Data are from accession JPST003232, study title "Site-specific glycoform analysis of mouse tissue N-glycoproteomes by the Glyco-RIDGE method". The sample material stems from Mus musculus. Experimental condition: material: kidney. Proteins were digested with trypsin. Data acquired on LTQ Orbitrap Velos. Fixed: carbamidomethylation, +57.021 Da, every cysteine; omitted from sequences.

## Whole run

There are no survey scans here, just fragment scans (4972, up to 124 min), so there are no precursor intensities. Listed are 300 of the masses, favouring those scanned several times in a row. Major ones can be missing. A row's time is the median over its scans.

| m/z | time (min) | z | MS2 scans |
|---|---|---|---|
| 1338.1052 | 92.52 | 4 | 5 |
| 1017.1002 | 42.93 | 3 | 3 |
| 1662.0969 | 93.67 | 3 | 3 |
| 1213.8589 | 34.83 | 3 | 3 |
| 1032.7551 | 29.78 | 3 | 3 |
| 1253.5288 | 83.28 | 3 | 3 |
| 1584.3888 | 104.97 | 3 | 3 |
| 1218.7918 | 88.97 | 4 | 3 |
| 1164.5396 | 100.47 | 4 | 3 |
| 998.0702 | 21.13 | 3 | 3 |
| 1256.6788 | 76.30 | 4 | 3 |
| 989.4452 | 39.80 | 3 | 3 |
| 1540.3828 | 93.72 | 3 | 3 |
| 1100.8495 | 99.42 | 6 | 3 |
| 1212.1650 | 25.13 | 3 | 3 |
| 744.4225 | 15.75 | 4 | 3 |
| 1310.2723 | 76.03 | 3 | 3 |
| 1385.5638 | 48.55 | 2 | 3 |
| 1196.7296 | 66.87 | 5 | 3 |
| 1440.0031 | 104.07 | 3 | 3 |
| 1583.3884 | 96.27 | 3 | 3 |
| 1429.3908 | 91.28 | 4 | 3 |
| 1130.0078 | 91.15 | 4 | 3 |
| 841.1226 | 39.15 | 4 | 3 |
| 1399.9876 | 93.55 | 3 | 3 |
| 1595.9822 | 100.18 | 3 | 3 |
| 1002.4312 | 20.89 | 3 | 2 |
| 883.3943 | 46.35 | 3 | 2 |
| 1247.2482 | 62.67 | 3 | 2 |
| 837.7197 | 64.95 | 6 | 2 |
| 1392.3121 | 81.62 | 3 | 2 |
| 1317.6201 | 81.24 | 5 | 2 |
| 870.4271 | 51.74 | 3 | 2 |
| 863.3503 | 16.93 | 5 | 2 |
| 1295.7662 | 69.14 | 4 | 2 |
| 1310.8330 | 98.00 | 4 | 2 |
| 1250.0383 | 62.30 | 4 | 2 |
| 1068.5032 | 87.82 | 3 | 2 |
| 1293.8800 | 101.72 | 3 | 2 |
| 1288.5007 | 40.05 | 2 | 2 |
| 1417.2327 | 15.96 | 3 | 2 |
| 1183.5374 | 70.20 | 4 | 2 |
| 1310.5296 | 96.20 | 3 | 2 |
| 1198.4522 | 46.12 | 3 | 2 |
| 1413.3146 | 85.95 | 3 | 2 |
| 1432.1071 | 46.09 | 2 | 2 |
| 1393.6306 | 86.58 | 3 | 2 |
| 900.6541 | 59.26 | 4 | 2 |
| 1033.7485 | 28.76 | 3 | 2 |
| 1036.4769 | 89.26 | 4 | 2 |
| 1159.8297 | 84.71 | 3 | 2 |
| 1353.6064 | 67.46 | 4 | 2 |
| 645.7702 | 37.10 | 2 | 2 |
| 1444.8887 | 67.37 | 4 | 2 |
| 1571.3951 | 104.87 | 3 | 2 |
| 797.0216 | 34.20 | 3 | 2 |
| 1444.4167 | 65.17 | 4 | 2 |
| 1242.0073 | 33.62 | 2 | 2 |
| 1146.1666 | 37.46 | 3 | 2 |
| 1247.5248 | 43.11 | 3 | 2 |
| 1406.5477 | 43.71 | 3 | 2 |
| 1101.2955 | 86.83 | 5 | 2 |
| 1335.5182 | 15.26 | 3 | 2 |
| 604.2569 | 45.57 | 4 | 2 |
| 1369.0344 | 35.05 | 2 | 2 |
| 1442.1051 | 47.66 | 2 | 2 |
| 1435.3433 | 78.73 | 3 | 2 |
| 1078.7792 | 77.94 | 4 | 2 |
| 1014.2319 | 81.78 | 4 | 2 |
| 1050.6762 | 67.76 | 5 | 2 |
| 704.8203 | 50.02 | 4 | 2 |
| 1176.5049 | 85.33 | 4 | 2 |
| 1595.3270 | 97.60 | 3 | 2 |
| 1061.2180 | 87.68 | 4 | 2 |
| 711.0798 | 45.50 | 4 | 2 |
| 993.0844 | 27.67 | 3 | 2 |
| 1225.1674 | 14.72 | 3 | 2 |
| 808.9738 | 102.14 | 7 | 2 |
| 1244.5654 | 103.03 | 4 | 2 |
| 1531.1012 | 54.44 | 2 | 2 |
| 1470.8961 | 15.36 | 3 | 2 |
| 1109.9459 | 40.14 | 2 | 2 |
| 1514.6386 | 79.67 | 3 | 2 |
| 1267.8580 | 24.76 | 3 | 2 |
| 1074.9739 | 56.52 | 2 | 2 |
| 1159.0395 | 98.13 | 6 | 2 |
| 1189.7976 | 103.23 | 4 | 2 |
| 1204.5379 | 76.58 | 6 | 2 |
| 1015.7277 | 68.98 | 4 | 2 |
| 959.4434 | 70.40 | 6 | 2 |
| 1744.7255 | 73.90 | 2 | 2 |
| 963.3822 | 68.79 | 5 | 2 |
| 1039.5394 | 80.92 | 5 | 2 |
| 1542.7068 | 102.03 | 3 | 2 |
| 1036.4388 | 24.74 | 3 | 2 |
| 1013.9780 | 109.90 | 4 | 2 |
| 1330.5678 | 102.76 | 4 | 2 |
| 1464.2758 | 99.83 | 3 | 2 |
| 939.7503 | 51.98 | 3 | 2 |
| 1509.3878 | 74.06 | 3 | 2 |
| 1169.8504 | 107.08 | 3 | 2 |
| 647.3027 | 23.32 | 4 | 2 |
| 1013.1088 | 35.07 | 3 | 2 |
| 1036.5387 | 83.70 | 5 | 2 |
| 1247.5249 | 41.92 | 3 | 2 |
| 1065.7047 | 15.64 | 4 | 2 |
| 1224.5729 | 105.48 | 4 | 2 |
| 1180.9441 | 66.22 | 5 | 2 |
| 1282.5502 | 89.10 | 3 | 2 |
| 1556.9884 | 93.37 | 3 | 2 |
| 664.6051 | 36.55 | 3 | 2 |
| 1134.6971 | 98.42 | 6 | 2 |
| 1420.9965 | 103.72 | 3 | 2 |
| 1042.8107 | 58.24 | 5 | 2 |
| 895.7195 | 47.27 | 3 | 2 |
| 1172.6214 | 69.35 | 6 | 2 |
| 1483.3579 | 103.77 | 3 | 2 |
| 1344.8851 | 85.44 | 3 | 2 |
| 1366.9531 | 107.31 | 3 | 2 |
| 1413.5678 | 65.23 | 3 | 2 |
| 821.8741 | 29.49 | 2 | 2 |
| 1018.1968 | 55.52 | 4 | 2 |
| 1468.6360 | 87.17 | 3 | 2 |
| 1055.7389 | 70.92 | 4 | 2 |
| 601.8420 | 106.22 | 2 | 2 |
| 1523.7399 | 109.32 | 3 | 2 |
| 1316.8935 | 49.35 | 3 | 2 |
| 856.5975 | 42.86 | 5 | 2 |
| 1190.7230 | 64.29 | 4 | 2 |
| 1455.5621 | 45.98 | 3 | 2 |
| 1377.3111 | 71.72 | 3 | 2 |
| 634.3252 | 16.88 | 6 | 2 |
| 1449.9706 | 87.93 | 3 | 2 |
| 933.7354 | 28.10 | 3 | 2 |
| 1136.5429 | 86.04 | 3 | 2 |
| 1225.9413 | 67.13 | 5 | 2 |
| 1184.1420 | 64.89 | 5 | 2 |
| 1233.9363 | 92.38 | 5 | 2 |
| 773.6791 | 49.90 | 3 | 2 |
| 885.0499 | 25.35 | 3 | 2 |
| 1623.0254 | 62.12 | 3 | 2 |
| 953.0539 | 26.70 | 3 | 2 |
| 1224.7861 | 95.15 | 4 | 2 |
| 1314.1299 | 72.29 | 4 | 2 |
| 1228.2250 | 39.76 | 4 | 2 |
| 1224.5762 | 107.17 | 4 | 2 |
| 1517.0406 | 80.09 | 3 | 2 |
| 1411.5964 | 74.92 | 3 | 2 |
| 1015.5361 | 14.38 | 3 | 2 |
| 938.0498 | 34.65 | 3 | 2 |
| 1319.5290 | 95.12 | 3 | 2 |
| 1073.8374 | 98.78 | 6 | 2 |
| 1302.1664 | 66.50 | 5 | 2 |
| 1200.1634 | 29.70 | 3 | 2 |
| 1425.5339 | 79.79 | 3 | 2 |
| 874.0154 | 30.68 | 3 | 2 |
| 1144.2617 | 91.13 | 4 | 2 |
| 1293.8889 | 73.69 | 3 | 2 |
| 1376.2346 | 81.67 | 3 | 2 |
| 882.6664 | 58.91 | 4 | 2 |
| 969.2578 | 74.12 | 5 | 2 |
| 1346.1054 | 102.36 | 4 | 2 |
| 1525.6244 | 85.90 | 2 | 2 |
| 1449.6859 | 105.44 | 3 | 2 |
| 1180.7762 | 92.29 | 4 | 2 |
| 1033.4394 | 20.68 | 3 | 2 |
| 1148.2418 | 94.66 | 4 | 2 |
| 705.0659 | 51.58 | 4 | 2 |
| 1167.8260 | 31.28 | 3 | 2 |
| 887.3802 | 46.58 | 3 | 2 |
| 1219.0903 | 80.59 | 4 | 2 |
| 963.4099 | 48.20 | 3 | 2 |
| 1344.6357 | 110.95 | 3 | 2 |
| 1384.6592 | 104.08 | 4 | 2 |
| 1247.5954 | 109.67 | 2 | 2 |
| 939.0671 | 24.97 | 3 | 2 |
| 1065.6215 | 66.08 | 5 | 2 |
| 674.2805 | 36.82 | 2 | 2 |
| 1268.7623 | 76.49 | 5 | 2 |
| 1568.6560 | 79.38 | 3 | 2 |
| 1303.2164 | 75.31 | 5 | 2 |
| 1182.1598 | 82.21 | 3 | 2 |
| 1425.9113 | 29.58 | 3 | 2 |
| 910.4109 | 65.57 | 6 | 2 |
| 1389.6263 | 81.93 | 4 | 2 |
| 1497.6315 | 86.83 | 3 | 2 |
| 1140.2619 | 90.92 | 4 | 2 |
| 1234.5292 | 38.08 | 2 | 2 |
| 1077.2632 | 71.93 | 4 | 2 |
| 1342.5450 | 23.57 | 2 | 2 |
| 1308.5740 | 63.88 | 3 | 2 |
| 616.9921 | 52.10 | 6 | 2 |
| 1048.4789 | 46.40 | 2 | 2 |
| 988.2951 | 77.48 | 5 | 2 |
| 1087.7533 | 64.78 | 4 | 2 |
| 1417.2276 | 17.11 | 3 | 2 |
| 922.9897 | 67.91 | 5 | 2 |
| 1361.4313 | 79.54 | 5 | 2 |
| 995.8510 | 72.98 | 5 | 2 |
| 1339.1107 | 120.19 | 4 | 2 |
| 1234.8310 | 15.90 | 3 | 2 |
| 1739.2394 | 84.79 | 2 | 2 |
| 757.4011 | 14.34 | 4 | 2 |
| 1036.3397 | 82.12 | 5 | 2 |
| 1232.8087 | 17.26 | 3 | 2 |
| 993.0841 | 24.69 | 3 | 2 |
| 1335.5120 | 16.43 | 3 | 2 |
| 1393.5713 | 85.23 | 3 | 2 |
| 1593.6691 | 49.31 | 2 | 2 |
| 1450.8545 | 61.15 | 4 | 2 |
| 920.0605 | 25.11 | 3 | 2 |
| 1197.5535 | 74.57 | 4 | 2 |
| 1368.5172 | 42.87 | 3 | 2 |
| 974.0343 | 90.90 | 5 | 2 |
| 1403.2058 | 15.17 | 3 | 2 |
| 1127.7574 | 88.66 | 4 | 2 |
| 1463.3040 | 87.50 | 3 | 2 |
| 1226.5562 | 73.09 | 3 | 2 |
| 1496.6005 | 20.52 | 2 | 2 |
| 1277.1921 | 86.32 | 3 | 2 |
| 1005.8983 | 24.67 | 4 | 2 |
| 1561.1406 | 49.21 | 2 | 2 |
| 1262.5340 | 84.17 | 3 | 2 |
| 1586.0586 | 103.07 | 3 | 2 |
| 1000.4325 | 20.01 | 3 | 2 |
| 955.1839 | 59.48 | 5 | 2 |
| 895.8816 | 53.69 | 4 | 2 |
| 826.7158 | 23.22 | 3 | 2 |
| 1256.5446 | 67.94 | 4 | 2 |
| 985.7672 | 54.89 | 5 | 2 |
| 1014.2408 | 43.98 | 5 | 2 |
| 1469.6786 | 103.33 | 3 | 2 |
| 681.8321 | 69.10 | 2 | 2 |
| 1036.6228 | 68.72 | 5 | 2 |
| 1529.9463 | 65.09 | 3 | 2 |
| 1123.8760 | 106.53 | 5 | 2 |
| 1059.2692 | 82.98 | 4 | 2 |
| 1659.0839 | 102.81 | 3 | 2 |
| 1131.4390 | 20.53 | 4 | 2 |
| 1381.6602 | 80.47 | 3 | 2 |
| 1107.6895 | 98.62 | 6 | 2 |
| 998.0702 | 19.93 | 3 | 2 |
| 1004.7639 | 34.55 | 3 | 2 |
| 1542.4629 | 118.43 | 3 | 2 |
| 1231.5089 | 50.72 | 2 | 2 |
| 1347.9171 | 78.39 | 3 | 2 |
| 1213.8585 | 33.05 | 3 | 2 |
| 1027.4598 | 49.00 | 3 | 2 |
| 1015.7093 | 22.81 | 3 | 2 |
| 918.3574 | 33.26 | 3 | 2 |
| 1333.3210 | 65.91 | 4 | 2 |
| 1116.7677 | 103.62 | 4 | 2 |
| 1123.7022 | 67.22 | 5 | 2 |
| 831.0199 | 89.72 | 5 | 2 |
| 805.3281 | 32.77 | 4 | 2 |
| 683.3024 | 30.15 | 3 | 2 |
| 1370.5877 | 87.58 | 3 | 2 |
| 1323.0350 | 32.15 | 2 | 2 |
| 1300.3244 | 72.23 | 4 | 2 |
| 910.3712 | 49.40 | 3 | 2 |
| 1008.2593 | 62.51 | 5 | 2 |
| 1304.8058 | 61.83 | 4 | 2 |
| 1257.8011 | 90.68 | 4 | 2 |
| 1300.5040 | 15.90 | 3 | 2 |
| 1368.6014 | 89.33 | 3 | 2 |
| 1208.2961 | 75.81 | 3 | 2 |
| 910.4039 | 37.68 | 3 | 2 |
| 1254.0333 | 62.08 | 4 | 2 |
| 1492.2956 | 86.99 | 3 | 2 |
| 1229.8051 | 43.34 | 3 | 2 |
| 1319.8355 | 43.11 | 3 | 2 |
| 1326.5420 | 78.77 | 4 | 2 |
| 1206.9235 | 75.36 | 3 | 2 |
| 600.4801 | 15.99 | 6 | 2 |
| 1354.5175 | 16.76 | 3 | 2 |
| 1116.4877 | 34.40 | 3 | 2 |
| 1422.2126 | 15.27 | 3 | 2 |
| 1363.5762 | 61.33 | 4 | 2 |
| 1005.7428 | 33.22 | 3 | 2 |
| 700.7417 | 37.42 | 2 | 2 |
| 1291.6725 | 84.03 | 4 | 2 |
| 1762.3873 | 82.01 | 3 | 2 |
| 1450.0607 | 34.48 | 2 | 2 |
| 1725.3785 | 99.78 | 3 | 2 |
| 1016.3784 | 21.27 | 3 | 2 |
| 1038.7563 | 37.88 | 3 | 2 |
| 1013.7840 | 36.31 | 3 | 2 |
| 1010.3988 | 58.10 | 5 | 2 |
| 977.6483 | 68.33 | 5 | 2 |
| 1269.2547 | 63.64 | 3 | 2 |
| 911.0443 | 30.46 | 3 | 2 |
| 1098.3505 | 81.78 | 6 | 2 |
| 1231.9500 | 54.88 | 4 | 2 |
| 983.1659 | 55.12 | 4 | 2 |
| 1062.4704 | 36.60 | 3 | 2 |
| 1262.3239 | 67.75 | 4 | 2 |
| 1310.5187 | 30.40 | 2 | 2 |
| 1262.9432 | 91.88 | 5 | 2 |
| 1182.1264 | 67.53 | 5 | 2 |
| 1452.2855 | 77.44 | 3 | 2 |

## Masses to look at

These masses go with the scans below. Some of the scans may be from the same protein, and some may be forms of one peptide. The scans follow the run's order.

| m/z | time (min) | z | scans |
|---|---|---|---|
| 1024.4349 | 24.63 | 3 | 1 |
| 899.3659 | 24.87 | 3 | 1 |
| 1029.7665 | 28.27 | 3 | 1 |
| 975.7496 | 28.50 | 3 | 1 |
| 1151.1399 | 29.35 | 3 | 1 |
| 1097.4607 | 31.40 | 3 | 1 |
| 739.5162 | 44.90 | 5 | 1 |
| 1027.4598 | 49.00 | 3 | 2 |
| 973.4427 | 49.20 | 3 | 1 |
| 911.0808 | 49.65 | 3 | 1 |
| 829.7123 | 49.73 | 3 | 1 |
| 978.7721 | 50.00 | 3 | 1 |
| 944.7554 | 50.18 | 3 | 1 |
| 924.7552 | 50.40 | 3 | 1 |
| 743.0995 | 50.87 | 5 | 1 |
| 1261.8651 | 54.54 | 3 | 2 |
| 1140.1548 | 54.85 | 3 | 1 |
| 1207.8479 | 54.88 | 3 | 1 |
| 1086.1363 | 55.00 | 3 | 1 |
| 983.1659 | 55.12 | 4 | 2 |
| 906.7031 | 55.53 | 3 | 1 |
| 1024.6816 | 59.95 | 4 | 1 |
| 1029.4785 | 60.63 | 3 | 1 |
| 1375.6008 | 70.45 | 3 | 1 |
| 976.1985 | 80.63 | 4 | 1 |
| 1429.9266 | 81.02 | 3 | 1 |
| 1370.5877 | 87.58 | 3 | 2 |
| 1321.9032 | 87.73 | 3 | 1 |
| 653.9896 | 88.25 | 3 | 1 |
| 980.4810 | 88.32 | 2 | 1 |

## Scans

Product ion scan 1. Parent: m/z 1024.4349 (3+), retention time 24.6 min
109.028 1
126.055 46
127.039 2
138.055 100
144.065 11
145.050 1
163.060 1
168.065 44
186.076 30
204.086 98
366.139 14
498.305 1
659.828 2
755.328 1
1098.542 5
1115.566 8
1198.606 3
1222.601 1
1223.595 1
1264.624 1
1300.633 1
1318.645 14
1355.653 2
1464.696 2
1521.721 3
What each peak is: 498.305 (y4) | 755.328 (b7) | 138.055 (HexNAc fragment oxonium) | 144.065 (HexNAc fragment oxonium) | 168.065 (HexNAc-2H2O oxonium) | 186.076 (HexNAc-H2O oxonium) | 204.086 (HexNAc oxonium) | 366.139 (HexHexNAc oxonium) | 659.828 (Y1²⁺) | 1115.566 (Y0) | 1318.645 (Y1) | 1464.696 (Y1+Fuc) | 1521.721 (Y2)
Sequence: STEVSNHTLK with an N-glycan of about 1956 Da, composition not settled
Confidence: very likely, 90%

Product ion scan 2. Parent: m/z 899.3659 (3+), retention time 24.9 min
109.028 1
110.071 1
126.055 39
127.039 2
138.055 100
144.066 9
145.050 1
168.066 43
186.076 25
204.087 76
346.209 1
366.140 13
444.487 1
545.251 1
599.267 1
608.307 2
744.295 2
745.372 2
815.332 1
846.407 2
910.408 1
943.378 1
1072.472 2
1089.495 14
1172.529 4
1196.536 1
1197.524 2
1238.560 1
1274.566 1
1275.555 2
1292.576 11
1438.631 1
What each peak is: 346.209 (y4) | 608.307 (y6) | 745.372 (y7) | 846.407 (y8) | 744.295 (b6) | 815.332 (b7) | 943.378 (b9) | 138.055 (HexNAc fragment oxonium) | 144.066 (HexNAc fragment oxonium) | 168.066 (HexNAc-2H2O oxonium) | 186.076 (HexNAc-H2O oxonium) | 204.087 (HexNAc oxonium) | 366.140 (HexHexNAc oxonium) | 545.251 (Y0²⁺) | 1089.495 (Y0) | 1292.576 (Y1) | 1438.631 (Y1+Fuc) | 110.071 (immonium H)
Sequence: N(+1606.59)ETHFDAGAK
Confidence: very likely, 90%

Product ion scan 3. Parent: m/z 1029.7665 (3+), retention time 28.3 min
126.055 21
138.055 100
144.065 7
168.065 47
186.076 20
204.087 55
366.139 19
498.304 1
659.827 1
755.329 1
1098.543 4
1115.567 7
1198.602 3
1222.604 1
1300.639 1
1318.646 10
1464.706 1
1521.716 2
What each peak is: 498.304 (y4) | 755.329 (b7) | 138.055 (HexNAc fragment oxonium) | 144.065 (HexNAc fragment oxonium) | 168.065 (HexNAc-2H2O oxonium) | 186.076 (HexNAc-H2O oxonium) | 204.087 (HexNAc oxonium) | 366.139 (HexHexNAc oxonium) | 659.827 (Y1²⁺) | 1115.567 (Y0) | 1318.646 (Y1) | 1464.706 (Y1+Fuc) | 1521.716 (Y2)
Sequence: STEVSN(+1971.72)HTLK
Confidence: very likely, 90%

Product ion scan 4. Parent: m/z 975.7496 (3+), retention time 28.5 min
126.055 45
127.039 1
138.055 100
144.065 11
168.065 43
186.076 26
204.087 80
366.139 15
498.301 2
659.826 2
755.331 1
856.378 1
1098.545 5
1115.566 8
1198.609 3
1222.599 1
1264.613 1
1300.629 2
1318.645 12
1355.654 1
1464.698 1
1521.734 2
What each peak is: 498.301 (y4) | 755.331 (b7) | 856.378 (b8) | 138.055 (HexNAc fragment oxonium) | 144.065 (HexNAc fragment oxonium) | 168.065 (HexNAc-2H2O oxonium) | 186.076 (HexNAc-H2O oxonium) | 204.087 (HexNAc oxonium) | 366.139 (HexHexNAc oxonium) | 659.826 (Y1²⁺) | 1115.566 (Y0) | 1318.645 (Y1) | 1464.698 (Y1+Fuc) | 1521.734 (Y2)
Sequence: STEVSN(+1809.67)HTLK
Confidence: very likely, 90%

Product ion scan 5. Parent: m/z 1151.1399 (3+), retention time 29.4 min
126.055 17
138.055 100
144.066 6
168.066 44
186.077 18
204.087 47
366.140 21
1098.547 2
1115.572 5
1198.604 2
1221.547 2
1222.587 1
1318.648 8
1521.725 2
What each peak is: nothing assigned
Sequence: none found

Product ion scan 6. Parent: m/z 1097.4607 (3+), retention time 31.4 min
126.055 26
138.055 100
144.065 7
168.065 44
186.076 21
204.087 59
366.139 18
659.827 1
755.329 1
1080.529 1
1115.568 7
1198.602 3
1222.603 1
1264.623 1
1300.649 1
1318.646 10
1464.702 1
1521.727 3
What each peak is: nothing assigned
Sequence: unidentified

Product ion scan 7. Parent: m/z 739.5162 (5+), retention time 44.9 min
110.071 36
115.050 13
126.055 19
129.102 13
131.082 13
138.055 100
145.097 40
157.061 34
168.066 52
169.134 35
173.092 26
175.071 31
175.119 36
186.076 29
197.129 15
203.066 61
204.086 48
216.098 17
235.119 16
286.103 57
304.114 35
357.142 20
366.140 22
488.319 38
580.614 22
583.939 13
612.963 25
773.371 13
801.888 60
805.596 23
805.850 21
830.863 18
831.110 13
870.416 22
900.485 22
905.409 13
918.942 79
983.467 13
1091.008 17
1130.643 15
What each peak is: 175.119 (y1) | 488.319 (y4) | 900.485 (y8) | 773.371 (y13²⁺) | 801.888 (y14²⁺) | 870.416 (y15²⁺) | 580.614 (y15³⁺) | 918.942 (y16²⁺) | 612.963 (y16³⁺) | 983.467 (y17²⁺) | 1091.008 (y19²⁺) | 905.409 (y24³⁺) | 203.066 (b2) | 304.114 (b3) | 286.103 (b3-H2O) | 357.142 (b4-H2O) | 175.071 (a2) | 115.050 (int GG) | 145.097 (int TA-CO) | 173.092 (int TA) | 216.098 (int SQ) | 235.119 (int PH) | 110.071 (immonium H)
Sequence: SDTATGGECTGHDSHSQEPHGCSNQRPAEDLTVR
Confidence: very likely, 90%

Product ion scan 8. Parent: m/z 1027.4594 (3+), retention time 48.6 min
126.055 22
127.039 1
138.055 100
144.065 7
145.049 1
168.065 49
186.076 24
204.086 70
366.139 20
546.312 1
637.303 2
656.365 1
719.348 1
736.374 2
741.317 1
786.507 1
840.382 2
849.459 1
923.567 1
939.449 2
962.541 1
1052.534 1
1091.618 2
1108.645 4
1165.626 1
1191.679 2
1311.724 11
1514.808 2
What each peak is: 786.507 (y8) | 923.567 (y9) | 637.303 (b7) | 736.374 (b8) | 849.459 (b9) | 962.541 (b10) | 719.348 (b8-NH3) | 138.055 (HexNAc fragment oxonium) | 144.065 (HexNAc fragment oxonium) | 168.065 (HexNAc-2H2O oxonium) | 186.076 (HexNAc-H2O oxonium) | 204.086 (HexNAc oxonium) | 366.139 (HexHexNAc oxonium) | 656.365 (Y1²⁺) | 1108.645 (Y0) | 1311.724 (Y1) | 1514.808 (Y2)
Sequence: ANHSGAVVLLK, glycosylated (about 1972 Da of glycan, composition uncertain)
Confidence: very likely, 90%

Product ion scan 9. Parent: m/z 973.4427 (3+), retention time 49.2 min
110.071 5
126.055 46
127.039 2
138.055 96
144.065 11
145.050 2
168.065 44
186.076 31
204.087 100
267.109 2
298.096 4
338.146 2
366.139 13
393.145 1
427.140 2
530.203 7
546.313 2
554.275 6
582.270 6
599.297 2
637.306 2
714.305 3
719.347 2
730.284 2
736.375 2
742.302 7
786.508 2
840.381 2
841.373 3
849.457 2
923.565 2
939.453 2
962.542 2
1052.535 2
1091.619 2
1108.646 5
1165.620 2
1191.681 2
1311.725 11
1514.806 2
What each peak is: 786.508 (y8) | 923.565 (y9) | 637.306 (b7) | 736.375 (b8) | 849.457 (b9) | 962.542 (b10) | 719.347 (b8-NH3) | 138.055 (HexNAc fragment oxonium) | 144.065 (HexNAc fragment oxonium) | 168.065 (HexNAc-2H2O oxonium) | 186.076 (HexNAc-H2O oxonium) | 204.087 (HexNAc oxonium) | 366.139 (HexHexNAc oxonium) | 1108.646 (Y0) | 1311.725 (Y1) | 1514.806 (Y2) | 110.071 (immonium H)
Sequence: ANHSGAVVLLK, glycosylated (about 1810 Da of glycan, composition uncertain)
Confidence: very likely, 90%

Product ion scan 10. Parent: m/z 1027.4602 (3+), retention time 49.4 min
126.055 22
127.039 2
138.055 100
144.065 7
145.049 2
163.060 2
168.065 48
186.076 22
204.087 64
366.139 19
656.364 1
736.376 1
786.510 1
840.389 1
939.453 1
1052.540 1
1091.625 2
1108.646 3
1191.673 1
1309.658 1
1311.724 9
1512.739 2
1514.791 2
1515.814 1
What each peak is: 786.510 (y8) | 736.376 (b8) | 138.055 (HexNAc fragment oxonium) | 144.065 (HexNAc fragment oxonium) | 168.065 (HexNAc-2H2O oxonium) | 186.076 (HexNAc-H2O oxonium) | 204.087 (HexNAc oxonium) | 366.139 (HexHexNAc oxonium) | 656.364 (Y1²⁺) | 1108.646 (Y0) | 1311.724 (Y1) | 1514.791 (Y2)
Sequence: ANHSGAVVLLK with an N-glycan of about 1972 Da, composition not settled
Confidence: very likely, 90%

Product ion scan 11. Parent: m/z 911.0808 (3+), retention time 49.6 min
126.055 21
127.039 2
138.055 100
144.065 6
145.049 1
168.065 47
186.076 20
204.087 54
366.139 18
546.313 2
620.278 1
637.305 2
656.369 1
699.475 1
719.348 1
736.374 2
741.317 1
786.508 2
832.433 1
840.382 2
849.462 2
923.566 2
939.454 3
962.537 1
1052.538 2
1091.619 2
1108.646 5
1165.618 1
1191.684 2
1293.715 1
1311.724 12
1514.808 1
What each peak is: 699.475 (y7) | 786.508 (y8) | 923.566 (y9) | 637.305 (b7) | 736.374 (b8) | 849.462 (b9) | 962.537 (b10) | 620.278 (b7-NH3) | 719.348 (b8-NH3) | 832.433 (b9-NH3) | 138.055 (HexNAc fragment oxonium) | 144.065 (HexNAc fragment oxonium) | 168.065 (HexNAc-2H2O oxonium) | 186.076 (HexNAc-H2O oxonium) | 204.087 (HexNAc oxonium) | 366.139 (HexHexNAc oxonium) | 656.369 (Y1²⁺) | 1108.646 (Y0) | 1311.724 (Y1) | 1514.808 (Y2)
Sequence: AN(+1622.58)HSGAVVLLK
Confidence: very likely, 90%

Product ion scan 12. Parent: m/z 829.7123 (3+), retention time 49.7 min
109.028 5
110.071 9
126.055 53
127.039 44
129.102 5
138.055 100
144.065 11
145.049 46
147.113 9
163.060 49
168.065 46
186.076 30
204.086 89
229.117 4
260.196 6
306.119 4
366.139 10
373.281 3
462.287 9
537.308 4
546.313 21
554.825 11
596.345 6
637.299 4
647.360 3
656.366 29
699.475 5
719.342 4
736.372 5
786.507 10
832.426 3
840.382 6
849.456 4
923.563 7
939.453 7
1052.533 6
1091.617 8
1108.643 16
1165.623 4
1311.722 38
What each peak is: 147.113 (y1) | 260.196 (y2) | 373.281 (y3) | 699.475 (y7) | 786.507 (y8) | 923.563 (y9) | 462.287 (y9²⁺) | 637.299 (b7) | 736.372 (b8) | 849.456 (b9) | 129.102 (y1-H2O) | 306.119 (b3-NH3) | 719.342 (b8-NH3) | 832.426 (b9-NH3) | 138.055 (HexNAc fragment oxonium) | 144.065 (HexNAc fragment oxonium) | 168.065 (HexNAc-2H2O oxonium) | 186.076 (HexNAc-H2O oxonium) | 204.086 (HexNAc oxonium) | 366.139 (HexHexNAc oxonium) | 554.825 (Y0²⁺) | 656.366 (Y1²⁺) | 1108.643 (Y0) | 1311.722 (Y1) | 110.071 (immonium H)
Sequence: AN(+1378.48)HSGAVVLLK
Confidence: very likely, 90%

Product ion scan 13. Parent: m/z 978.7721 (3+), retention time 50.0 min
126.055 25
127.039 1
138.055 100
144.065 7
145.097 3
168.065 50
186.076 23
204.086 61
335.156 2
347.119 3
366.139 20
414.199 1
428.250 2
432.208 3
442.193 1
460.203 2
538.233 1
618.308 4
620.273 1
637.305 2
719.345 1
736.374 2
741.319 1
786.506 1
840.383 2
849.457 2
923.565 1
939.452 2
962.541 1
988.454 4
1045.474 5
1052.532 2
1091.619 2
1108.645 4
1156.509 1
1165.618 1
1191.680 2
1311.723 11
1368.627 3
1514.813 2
What each peak is: 786.506 (y8) | 923.565 (y9) | 538.233 (b6) | 637.305 (b7) | 736.374 (b8) | 849.457 (b9) | 962.541 (b10) | 620.273 (b7-NH3) | 719.345 (b8-NH3) | 138.055 (HexNAc fragment oxonium) | 144.065 (HexNAc fragment oxonium) | 168.065 (HexNAc-2H2O oxonium) | 186.076 (HexNAc-H2O oxonium) | 204.086 (HexNAc oxonium) | 366.139 (HexHexNAc oxonium) | 1108.645 (Y0) | 1311.723 (Y1) | 1514.813 (Y2)
Sequence: AN(+1825.66)HSGAVVLLK
Confidence: very likely, 90%

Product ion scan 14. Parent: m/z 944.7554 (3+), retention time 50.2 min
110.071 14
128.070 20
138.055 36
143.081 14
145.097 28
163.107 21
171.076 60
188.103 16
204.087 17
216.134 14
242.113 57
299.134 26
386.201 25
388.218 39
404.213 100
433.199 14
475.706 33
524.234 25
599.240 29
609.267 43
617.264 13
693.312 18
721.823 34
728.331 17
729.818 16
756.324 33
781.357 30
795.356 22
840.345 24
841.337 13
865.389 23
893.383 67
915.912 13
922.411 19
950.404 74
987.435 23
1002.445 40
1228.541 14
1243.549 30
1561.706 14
What each peak is: nothing assigned
Sequence: not identified

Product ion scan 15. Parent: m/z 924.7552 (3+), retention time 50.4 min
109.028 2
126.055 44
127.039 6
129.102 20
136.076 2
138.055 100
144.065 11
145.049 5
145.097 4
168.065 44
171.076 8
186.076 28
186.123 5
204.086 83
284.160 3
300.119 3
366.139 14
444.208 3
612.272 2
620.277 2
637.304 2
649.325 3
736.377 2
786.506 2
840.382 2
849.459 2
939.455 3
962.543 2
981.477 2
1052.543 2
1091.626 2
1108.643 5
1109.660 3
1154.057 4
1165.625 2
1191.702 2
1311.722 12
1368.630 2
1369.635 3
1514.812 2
What each peak is: 786.506 (y8) | 637.304 (b7) | 736.377 (b8) | 849.459 (b9) | 962.543 (b10) | 129.102 (y1-H2O) | 620.277 (b7-NH3) | 138.055 (HexNAc fragment oxonium) | 144.065 (HexNAc fragment oxonium) | 168.065 (HexNAc-2H2O oxonium) | 186.076 (HexNAc-H2O oxonium) | 204.086 (HexNAc oxonium) | 366.139 (HexHexNAc oxonium) | 1108.643 (Y0) | 1311.722 (Y1) | 1514.812 (Y2)
Sequence: AN(+1663.61)HSGAVVLLK
Confidence: very likely, 90%

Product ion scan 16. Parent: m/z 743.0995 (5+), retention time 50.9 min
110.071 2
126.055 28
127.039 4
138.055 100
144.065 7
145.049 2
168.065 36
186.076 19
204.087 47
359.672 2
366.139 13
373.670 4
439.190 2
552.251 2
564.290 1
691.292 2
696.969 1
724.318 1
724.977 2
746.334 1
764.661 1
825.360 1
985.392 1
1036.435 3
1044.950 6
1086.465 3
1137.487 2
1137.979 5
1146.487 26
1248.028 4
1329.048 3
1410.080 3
What each peak is: 564.290 (y5) | 724.318 (y6) | 825.360 (y7) | 985.392 (y8) | 552.251 (b4) | 746.334 (b6) | 373.670 (b6²⁺) | 439.190 (b7²⁺) | 138.055 (HexNAc fragment oxonium) | 144.065 (HexNAc fragment oxonium) | 168.065 (HexNAc-2H2O oxonium) | 186.076 (HexNAc-H2O oxonium) | 204.087 (HexNAc oxonium) | 366.139 (HexHexNAc oxonium) | 696.969 (Y0³⁺) | 764.661 (Y1³⁺) | 1044.950 (Y0²⁺) | 1146.487 (Y1²⁺) | 1248.028 (Y2²⁺) | 1329.048 (Y3²⁺) | 1410.080 (Y4²⁺) | 110.071 (immonium H)
Sequence: RHEEGHMLN(+1622.58)CTCFGQGR
Confidence: very likely, 90%

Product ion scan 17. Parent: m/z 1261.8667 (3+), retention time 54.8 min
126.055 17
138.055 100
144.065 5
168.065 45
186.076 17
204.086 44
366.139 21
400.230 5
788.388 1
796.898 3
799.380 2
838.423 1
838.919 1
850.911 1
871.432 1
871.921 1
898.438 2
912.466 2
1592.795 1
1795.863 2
What each peak is: 400.230 (y3) | 799.380 (y6) | 912.466 (y7) | 138.055 (HexNAc fragment oxonium) | 144.065 (HexNAc fragment oxonium) | 168.065 (HexNAc-2H2O oxonium) | 186.076 (HexNAc-H2O oxonium) | 204.086 (HexNAc oxonium) | 366.139 (HexHexNAc oxonium) | 796.898 (Y0²⁺) | 898.438 (Y1²⁺) | 1592.795 (Y0) | 1795.863 (Y1)
Sequence: N(+2190.79)STQHIIHFDQPR
Confidence: very likely, 90%

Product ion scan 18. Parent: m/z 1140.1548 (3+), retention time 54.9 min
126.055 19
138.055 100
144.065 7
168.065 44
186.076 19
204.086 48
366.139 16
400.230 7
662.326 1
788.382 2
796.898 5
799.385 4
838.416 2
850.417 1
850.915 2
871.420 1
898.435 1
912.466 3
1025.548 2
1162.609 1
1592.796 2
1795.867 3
What each peak is: 400.230 (y3) | 662.326 (y5) | 799.385 (y6) | 912.466 (y7) | 1025.548 (y8) | 1162.609 (y9) | 138.055 (HexNAc fragment oxonium) | 144.065 (HexNAc fragment oxonium) | 168.065 (HexNAc-2H2O oxonium) | 186.076 (HexNAc-H2O oxonium) | 204.086 (HexNAc oxonium) | 366.139 (HexHexNAc oxonium) | 796.898 (Y0²⁺) | 898.435 (Y1²⁺) | 1592.796 (Y0) | 1795.867 (Y1)
Sequence: N(+1825.66)STQHIIHFDQPR
Confidence: very likely, 90%

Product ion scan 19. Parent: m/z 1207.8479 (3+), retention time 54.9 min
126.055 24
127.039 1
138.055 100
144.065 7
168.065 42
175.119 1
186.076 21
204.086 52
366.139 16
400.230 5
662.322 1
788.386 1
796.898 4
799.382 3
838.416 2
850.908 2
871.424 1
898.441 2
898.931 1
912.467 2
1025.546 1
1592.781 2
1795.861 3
What each peak is: 175.119 (y1) | 400.230 (y3) | 662.322 (y5) | 799.382 (y6) | 912.467 (y7) | 1025.546 (y8) | 138.055 (HexNAc fragment oxonium) | 144.065 (HexNAc fragment oxonium) | 168.065 (HexNAc-2H2O oxonium) | 186.076 (HexNAc-H2O oxonium) | 204.086 (HexNAc oxonium) | 366.139 (HexHexNAc oxonium) | 796.898 (Y0²⁺) | 898.441 (Y1²⁺) | 1592.781 (Y0) | 1795.861 (Y1)
Sequence: N(+2028.74)STQHIIHFDQPR
Confidence: very likely, 90%

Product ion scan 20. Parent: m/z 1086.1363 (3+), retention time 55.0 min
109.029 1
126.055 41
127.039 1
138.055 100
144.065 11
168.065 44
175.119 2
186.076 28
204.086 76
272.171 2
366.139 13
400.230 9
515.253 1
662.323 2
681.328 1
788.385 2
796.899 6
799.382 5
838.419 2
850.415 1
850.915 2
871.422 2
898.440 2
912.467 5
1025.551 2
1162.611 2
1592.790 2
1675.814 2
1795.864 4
What each peak is: 175.119 (y1) | 272.171 (y2) | 400.230 (y3) | 515.253 (y4) | 662.323 (y5) | 799.382 (y6) | 912.467 (y7) | 1025.551 (y8) | 1162.611 (y9) | 681.328 (b6) | 138.055 (HexNAc fragment oxonium) | 144.065 (HexNAc fragment oxonium) | 168.065 (HexNAc-2H2O oxonium) | 186.076 (HexNAc-H2O oxonium) | 204.086 (HexNAc oxonium) | 366.139 (HexHexNAc oxonium) | 796.899 (Y0²⁺) | 898.440 (Y1²⁺) | 1592.790 (Y0) | 1795.864 (Y1)
Sequence: N(+1663.61)STQHIIHFDQPR
Confidence: very likely, 90%

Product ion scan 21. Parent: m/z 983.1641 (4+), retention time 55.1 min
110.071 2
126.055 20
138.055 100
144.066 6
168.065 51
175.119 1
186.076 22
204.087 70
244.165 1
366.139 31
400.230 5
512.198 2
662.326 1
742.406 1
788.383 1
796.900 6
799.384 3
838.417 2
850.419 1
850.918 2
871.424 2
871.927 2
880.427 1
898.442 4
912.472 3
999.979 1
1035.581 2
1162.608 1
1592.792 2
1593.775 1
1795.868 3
What each peak is: 175.119 (y1) | 400.230 (y3) | 662.326 (y5) | 799.384 (y6) | 912.472 (y7) | 1162.608 (y9) | 138.055 (HexNAc fragment oxonium) | 144.066 (HexNAc fragment oxonium) | 168.065 (HexNAc-2H2O oxonium) | 186.076 (HexNAc-H2O oxonium) | 204.087 (HexNAc oxonium) | 366.139 (HexHexNAc oxonium) | 512.198 (HexHexNAcFuc oxonium) | 796.900 (Y0²⁺) | 898.442 (Y1²⁺) | 999.979 (Y2²⁺) | 1592.792 (Y0) | 1795.868 (Y1) | 110.071 (immonium H)
Sequence: N(+2336.85)STQHIIHFDQPR
Confidence: very likely, 90%

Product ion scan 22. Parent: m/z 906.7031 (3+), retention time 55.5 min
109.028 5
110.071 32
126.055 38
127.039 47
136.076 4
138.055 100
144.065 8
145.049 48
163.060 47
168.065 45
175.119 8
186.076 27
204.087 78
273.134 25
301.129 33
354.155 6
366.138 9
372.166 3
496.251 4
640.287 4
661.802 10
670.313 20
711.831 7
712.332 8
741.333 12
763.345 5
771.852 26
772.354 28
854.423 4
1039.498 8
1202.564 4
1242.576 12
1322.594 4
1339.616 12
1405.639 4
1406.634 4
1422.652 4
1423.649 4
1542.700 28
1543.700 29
What each peak is: 175.119 (y1) | 640.287 (y5) | 741.333 (y6) | 854.423 (y7) | 1039.498 (y9) | 1202.564 (y10) | 301.129 (b2) | 372.166 (b3) | 354.155 (b3-H2O) | 273.134 (a2) | 138.055 (HexNAc fragment oxonium) | 144.065 (HexNAc fragment oxonium) | 168.065 (HexNAc-2H2O oxonium) | 186.076 (HexNAc-H2O oxonium) | 204.087 (HexNAc oxonium) | 366.138 (HexHexNAc oxonium) | 670.313 (Y0²⁺) | 771.852 (Y1²⁺) | 1339.616 (Y0) | 1542.700 (Y1) | 110.071 (immonium H) | 136.076 (immonium Y) | 772.354 (Y1²⁺ iso1) | 1543.700 (Y1 iso1)
Sequence: HYAN(+1378.48)ITNGMYR
Confidence: very likely, 90%

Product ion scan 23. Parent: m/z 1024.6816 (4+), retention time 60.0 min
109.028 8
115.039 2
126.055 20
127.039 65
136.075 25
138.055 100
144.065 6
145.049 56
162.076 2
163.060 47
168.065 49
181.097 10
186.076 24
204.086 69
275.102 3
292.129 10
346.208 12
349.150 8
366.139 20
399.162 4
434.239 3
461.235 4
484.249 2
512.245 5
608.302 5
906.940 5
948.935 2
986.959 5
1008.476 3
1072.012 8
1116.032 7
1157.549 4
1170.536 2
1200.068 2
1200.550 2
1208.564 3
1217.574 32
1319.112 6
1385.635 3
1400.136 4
What each peak is: 346.208 (y4) | 461.235 (y5) | 608.302 (y6) | 292.129 (b2) | 349.150 (b3) | 275.102 (b2-NH3) | 138.055 (HexNAc fragment oxonium) | 144.065 (HexNAc fragment oxonium) | 168.065 (HexNAc-2H2O oxonium) | 186.076 (HexNAc-H2O oxonium) | 204.086 (HexNAc oxonium) | 366.139 (HexHexNAc oxonium) | 1116.032 (Y0²⁺) | 1217.574 (Y1²⁺) | 1319.112 (Y2²⁺) | 1400.136 (Y3²⁺) | 136.075 (immonium Y)
Sequence: YQGICPPVARN(+1864.63)ETHFDAGAK
Confidence: very likely, 90%

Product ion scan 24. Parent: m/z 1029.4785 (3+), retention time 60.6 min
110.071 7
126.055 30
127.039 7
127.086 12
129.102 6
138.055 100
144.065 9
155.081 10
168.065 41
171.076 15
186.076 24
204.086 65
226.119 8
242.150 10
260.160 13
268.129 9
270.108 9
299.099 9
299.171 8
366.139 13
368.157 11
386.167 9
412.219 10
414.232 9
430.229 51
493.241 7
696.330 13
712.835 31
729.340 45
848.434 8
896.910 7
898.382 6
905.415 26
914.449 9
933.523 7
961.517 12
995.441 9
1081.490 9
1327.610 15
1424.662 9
What each peak is: 260.160 (y2) | 430.229 (y4) | 729.340 (y7) | 914.449 (y9) | 1327.610 (y13) | 1424.662 (y14) | 712.835 (y14²⁺) | 905.415 (y19²⁺) | 129.102 (y1-H2O) | 242.150 (y2-H2O) | 299.171 (y3-H2O) | 412.219 (y4-H2O) | 299.099 (b4-H2O) | 268.129 (int GPP(+15.99)) | 386.167 (int P(+15.99)GTGG) | 493.241 (int PP(+15.99)GPQ)
Sequence: GDSGPP(+15.99)GPQGLQGIP(+15.99)GTGGPP(+15.99)GENGKP(+15.99)GEP(+15.99)GP(+15.99)K
Confidence: long shot, 35%

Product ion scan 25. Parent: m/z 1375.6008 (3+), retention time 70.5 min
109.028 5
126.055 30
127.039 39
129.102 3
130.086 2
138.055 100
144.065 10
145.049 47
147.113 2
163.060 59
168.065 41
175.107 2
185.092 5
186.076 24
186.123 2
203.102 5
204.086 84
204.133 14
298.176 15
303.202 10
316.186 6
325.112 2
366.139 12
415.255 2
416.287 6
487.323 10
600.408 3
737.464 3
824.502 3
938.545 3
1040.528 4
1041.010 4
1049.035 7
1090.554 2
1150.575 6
What each peak is: nothing assigned
Sequence: not identified

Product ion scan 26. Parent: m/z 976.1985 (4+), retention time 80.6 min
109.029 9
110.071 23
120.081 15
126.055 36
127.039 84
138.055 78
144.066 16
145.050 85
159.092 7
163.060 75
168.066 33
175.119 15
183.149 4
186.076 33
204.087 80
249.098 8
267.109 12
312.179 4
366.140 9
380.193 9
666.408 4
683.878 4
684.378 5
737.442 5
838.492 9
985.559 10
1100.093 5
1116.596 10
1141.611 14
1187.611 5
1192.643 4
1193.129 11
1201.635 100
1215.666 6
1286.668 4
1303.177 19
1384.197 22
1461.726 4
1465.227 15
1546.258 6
What each peak is: 175.119 (y1) | 312.179 (y2) | 666.408 (y5) | 737.442 (y6) | 838.492 (y7) | 985.559 (y8) | 1116.596 (y9) | 1215.666 (y10) | 138.055 (HexNAc fragment oxonium) | 144.066 (HexNAc fragment oxonium) | 168.066 (HexNAc-2H2O oxonium) | 186.076 (HexNAc-H2O oxonium) | 204.087 (HexNAc oxonium) | 366.140 (HexHexNAc oxonium) | 1100.093 (Y0²⁺) | 1201.635 (Y1²⁺) | 1303.177 (Y2²⁺) | 1384.197 (Y3²⁺) | 1465.227 (Y4²⁺) | 1546.258 (Y5²⁺) | 110.071 (immonium H) | 120.081 (immonium F)
Sequence: APPRN(+1702.58)YSVVVMFTALQLHR
Confidence: very likely, 90%

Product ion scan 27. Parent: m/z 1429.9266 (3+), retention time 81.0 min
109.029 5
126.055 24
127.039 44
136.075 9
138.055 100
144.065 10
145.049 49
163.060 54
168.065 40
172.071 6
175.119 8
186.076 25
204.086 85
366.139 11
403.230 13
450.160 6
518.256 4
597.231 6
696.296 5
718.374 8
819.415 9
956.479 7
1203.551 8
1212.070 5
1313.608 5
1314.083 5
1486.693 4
What each peak is: 175.119 (y1) | 403.230 (y3) | 518.256 (y4) | 718.374 (y6) | 819.415 (y7) | 956.479 (y8) | 172.071 (b2) | 450.160 (b4) | 597.231 (b5) | 696.296 (b6) | 138.055 (HexNAc fragment oxonium) | 144.065 (HexNAc fragment oxonium) | 168.065 (HexNAc-2H2O oxonium) | 186.076 (HexNAc-H2O oxonium) | 204.086 (HexNAc oxonium) | 366.139 (HexHexNAc oxonium) | 1212.070 (Y0²⁺) | 1313.608 (Y1²⁺) | 136.075 (immonium Y)
Sequence: GNYDFVEAMIVNN(+1864.63)HTSLDVER
Confidence: very likely, 90%

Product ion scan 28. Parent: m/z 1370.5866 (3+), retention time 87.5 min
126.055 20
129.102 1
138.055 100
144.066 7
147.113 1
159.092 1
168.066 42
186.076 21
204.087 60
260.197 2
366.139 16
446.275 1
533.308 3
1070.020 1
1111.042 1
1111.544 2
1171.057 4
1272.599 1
What each peak is: 147.113 (y1) | 260.197 (y2) | 446.275 (y3) | 533.308 (y4) | 129.102 (y1-H2O) | 138.055 (HexNAc fragment oxonium) | 144.066 (HexNAc fragment oxonium) | 168.066 (HexNAc-2H2O oxonium) | 186.076 (HexNAc-H2O oxonium) | 204.087 (HexNAc oxonium) | 366.139 (HexHexNAc oxonium) | 1171.057 (Y1²⁺) | 1272.599 (Y2²⁺) | 159.092 (immonium W)
Sequence: MGDREALGNASQLFDSWLK carrying about 1972 Da of N-glycan of unsettled composition
Confidence: very likely, 90%

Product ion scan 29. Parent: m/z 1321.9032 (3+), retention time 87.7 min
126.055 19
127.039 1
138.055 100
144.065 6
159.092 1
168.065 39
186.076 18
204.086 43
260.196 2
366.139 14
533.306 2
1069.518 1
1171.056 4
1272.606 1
What each peak is: nothing assigned
Sequence: not identified

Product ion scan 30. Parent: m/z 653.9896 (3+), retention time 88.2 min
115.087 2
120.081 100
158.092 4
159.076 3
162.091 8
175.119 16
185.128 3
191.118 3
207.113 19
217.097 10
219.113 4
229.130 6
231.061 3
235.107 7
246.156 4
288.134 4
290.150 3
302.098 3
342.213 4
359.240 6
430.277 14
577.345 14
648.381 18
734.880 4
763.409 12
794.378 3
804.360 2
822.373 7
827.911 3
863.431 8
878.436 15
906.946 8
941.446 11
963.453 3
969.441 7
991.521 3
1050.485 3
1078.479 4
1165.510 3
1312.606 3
What each peak is: 175.119 (y1) | 246.156 (y2) | 359.240 (y3) | 430.277 (y4) | 577.345 (y5) | 648.381 (y6) | 763.409 (y7) | 878.436 (y8) | 991.521 (y9) | 734.880 (y13²⁺) | 827.911 (y15²⁺) | 863.431 (y16²⁺) | 906.946 (y17²⁺) | 235.107 (b2) | 822.373 (b8) | 969.441 (b9) | 158.092 (y1-NH3) | 229.130 (y2-NH3) | 342.213 (y3-NH3) | 217.097 (b2-H2O) | 288.134 (b3-H2O) | 804.360 (b8-H2O) | 207.113 (a2) | 794.378 (a8) | 941.446 (a9) | 159.076 (int SA) | 185.128 (int AL) | 191.118 (int AF-CO) | 219.113 (int AF) | 231.061 (int DD) | 290.150 (int AFA) | 302.098 (int DDA) | 120.081 (immonium F)
Sequence: FSAADRSSFIDDAFALAR
Confidence: near certain, 99%

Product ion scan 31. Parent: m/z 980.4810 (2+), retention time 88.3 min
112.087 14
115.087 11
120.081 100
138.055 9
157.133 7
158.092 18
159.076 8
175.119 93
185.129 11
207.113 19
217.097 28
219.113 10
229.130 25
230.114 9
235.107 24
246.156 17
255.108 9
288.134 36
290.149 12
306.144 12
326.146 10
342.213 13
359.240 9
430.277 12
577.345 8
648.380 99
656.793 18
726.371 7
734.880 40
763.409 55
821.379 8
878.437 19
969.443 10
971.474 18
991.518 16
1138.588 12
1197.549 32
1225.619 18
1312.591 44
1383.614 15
The same neutral mass as scan 30, at another charge and at about the same time. The peaks in common include that scan's y3, y4, y5, y6, y7, y8, y9 and y13²⁺.
What each peak is: 175.119 (y1) | 246.156 (y2) | 359.240 (y3) | 430.277 (y4) | 577.345 (y5) | 648.380 (y6) | 763.409 (y7) | 878.437 (y8) | 991.518 (y9) | 1138.588 (y10) | 1225.619 (y11) | 734.880 (y13²⁺) | 235.107 (b2) | 306.144 (b3) | 969.443 (b9) | 1197.549 (b11) | 656.793 (b12²⁺) | 1383.614 (b13) | 158.092 (y1-NH3) | 229.130 (y2-NH3) | 342.213 (y3-NH3) | 726.371 (y13-NH3²⁺) | 217.097 (b2-H2O) | 288.134 (b3-H2O) | 207.113 (a2) | 971.474 (p-H2O²⁺) | 157.133 (int AL-CO) | 159.076 (int SA) | 185.129 (int AL) | 219.113 (int AF) | 230.114 (int SAA) | 290.149 (int AFA) | 112.087 (immonium R-NH3) | 120.081 (immonium F)
Sequence: FSAADRSSFIDDAFALAR
Confidence: near certain, 99%

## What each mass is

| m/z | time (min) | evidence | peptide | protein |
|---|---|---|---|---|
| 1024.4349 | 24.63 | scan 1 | STEVSNHTLK plus an N-glycan near 1956 Da; its composition is open | Ace |
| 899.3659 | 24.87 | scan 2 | N(+1606.59)ETHFDAGAK | Ace |
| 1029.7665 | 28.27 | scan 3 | STEVSN(+1971.72)HTLK | Ace |
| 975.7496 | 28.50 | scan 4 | STEVSN(+1809.67)HTLK | Ace |
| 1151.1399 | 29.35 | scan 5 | unlabelled | - |
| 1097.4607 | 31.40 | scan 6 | unlabelled | - |
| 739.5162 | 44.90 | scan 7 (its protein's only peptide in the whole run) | SDTATGGECTGHDSHSQEPHGCSNQRPAEDLTVR | Ubxn4 (rests on one peptide) |
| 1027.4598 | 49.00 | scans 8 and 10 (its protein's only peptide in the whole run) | ANHSGAVVLLK, glycosylated (about 1972 Da of glycan, composition uncertain) | Itga6 (rests on one peptide) |
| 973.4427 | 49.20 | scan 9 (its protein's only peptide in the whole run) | ANHSGAVVLLK, glycosylated (about 1810 Da of glycan, composition uncertain) | Itga6 (rests on one peptide) |
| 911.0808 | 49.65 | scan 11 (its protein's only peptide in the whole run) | AN(+1622.58)HSGAVVLLK | Itga6 (rests on one peptide) |
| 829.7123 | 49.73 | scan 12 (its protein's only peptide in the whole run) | AN(+1378.48)HSGAVVLLK | Itga6 (rests on one peptide) |
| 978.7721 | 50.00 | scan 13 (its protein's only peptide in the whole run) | AN(+1825.66)HSGAVVLLK | Itga6 (rests on one peptide) |
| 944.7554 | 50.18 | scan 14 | unlabelled | - |
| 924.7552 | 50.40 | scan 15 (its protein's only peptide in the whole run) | AN(+1663.61)HSGAVVLLK | Itga6 (rests on one peptide) |
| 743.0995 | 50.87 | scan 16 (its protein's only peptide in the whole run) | RHEEGHMLN(+1622.58)CTCFGQGR | Fn1 (rests on one peptide) |
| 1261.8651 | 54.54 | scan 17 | N(+2190.79)STQHIIHFDQPR | Mme |
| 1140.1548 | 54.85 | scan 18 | N(+1825.66)STQHIIHFDQPR | Mme |
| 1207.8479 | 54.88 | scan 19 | N(+2028.74)STQHIIHFDQPR | Mme |
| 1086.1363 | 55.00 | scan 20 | N(+1663.61)STQHIIHFDQPR | Mme |
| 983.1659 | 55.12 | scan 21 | N(+2336.85)STQHIIHFDQPR | Mme |
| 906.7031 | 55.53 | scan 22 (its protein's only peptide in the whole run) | HYAN(+1378.48)ITNGMYR | Pm20d1 (rests on one peptide) |
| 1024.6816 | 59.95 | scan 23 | YQGICPPVARN(+1864.63)ETHFDAGAK | Ace |
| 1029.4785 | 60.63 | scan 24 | GDSGPP(+15.99)GPQGLQGIP(+15.99)GTGGPP(+15.99)GENGKP(+15.99)GEP(+15.99)GP(+15.99)K (only a guess) | Col3a1, if the peptide is right |
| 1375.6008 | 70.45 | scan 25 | unlabelled | - |
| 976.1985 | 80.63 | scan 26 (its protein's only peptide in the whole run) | APPRN(+1702.58)YSVVVMFTALQLHR | Magt1 (rests on one peptide) |
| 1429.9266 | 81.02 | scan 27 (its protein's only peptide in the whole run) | GNYDFVEAMIVNN(+1864.63)HTSLDVER | Nceh1 (rests on one peptide) |
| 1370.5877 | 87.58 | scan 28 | MGDREALGNASQLFDSWLK plus an N-glycan near 1972 Da; its composition is open | Enpep |
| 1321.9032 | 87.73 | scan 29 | unlabelled | - |
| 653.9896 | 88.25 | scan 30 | FSAADRSSFIDDAFALAR | Enpep |
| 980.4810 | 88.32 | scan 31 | FSAADRSSFIDDAFALAR | Enpep |

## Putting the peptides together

- Scans 1, 2, 3, 4 and 23: 3 peptides of Angiotensin-converting enzyme (Ace, P09470). These scans cover residues 504-523 and 695-704 of its 1312 residues.
- Scans 28, 30 and 31: 2 peptides of Glutamyl aminopeptidase (Enpep, P16406). These scans cover residues 641-658 and 746-764 of its 945 residues.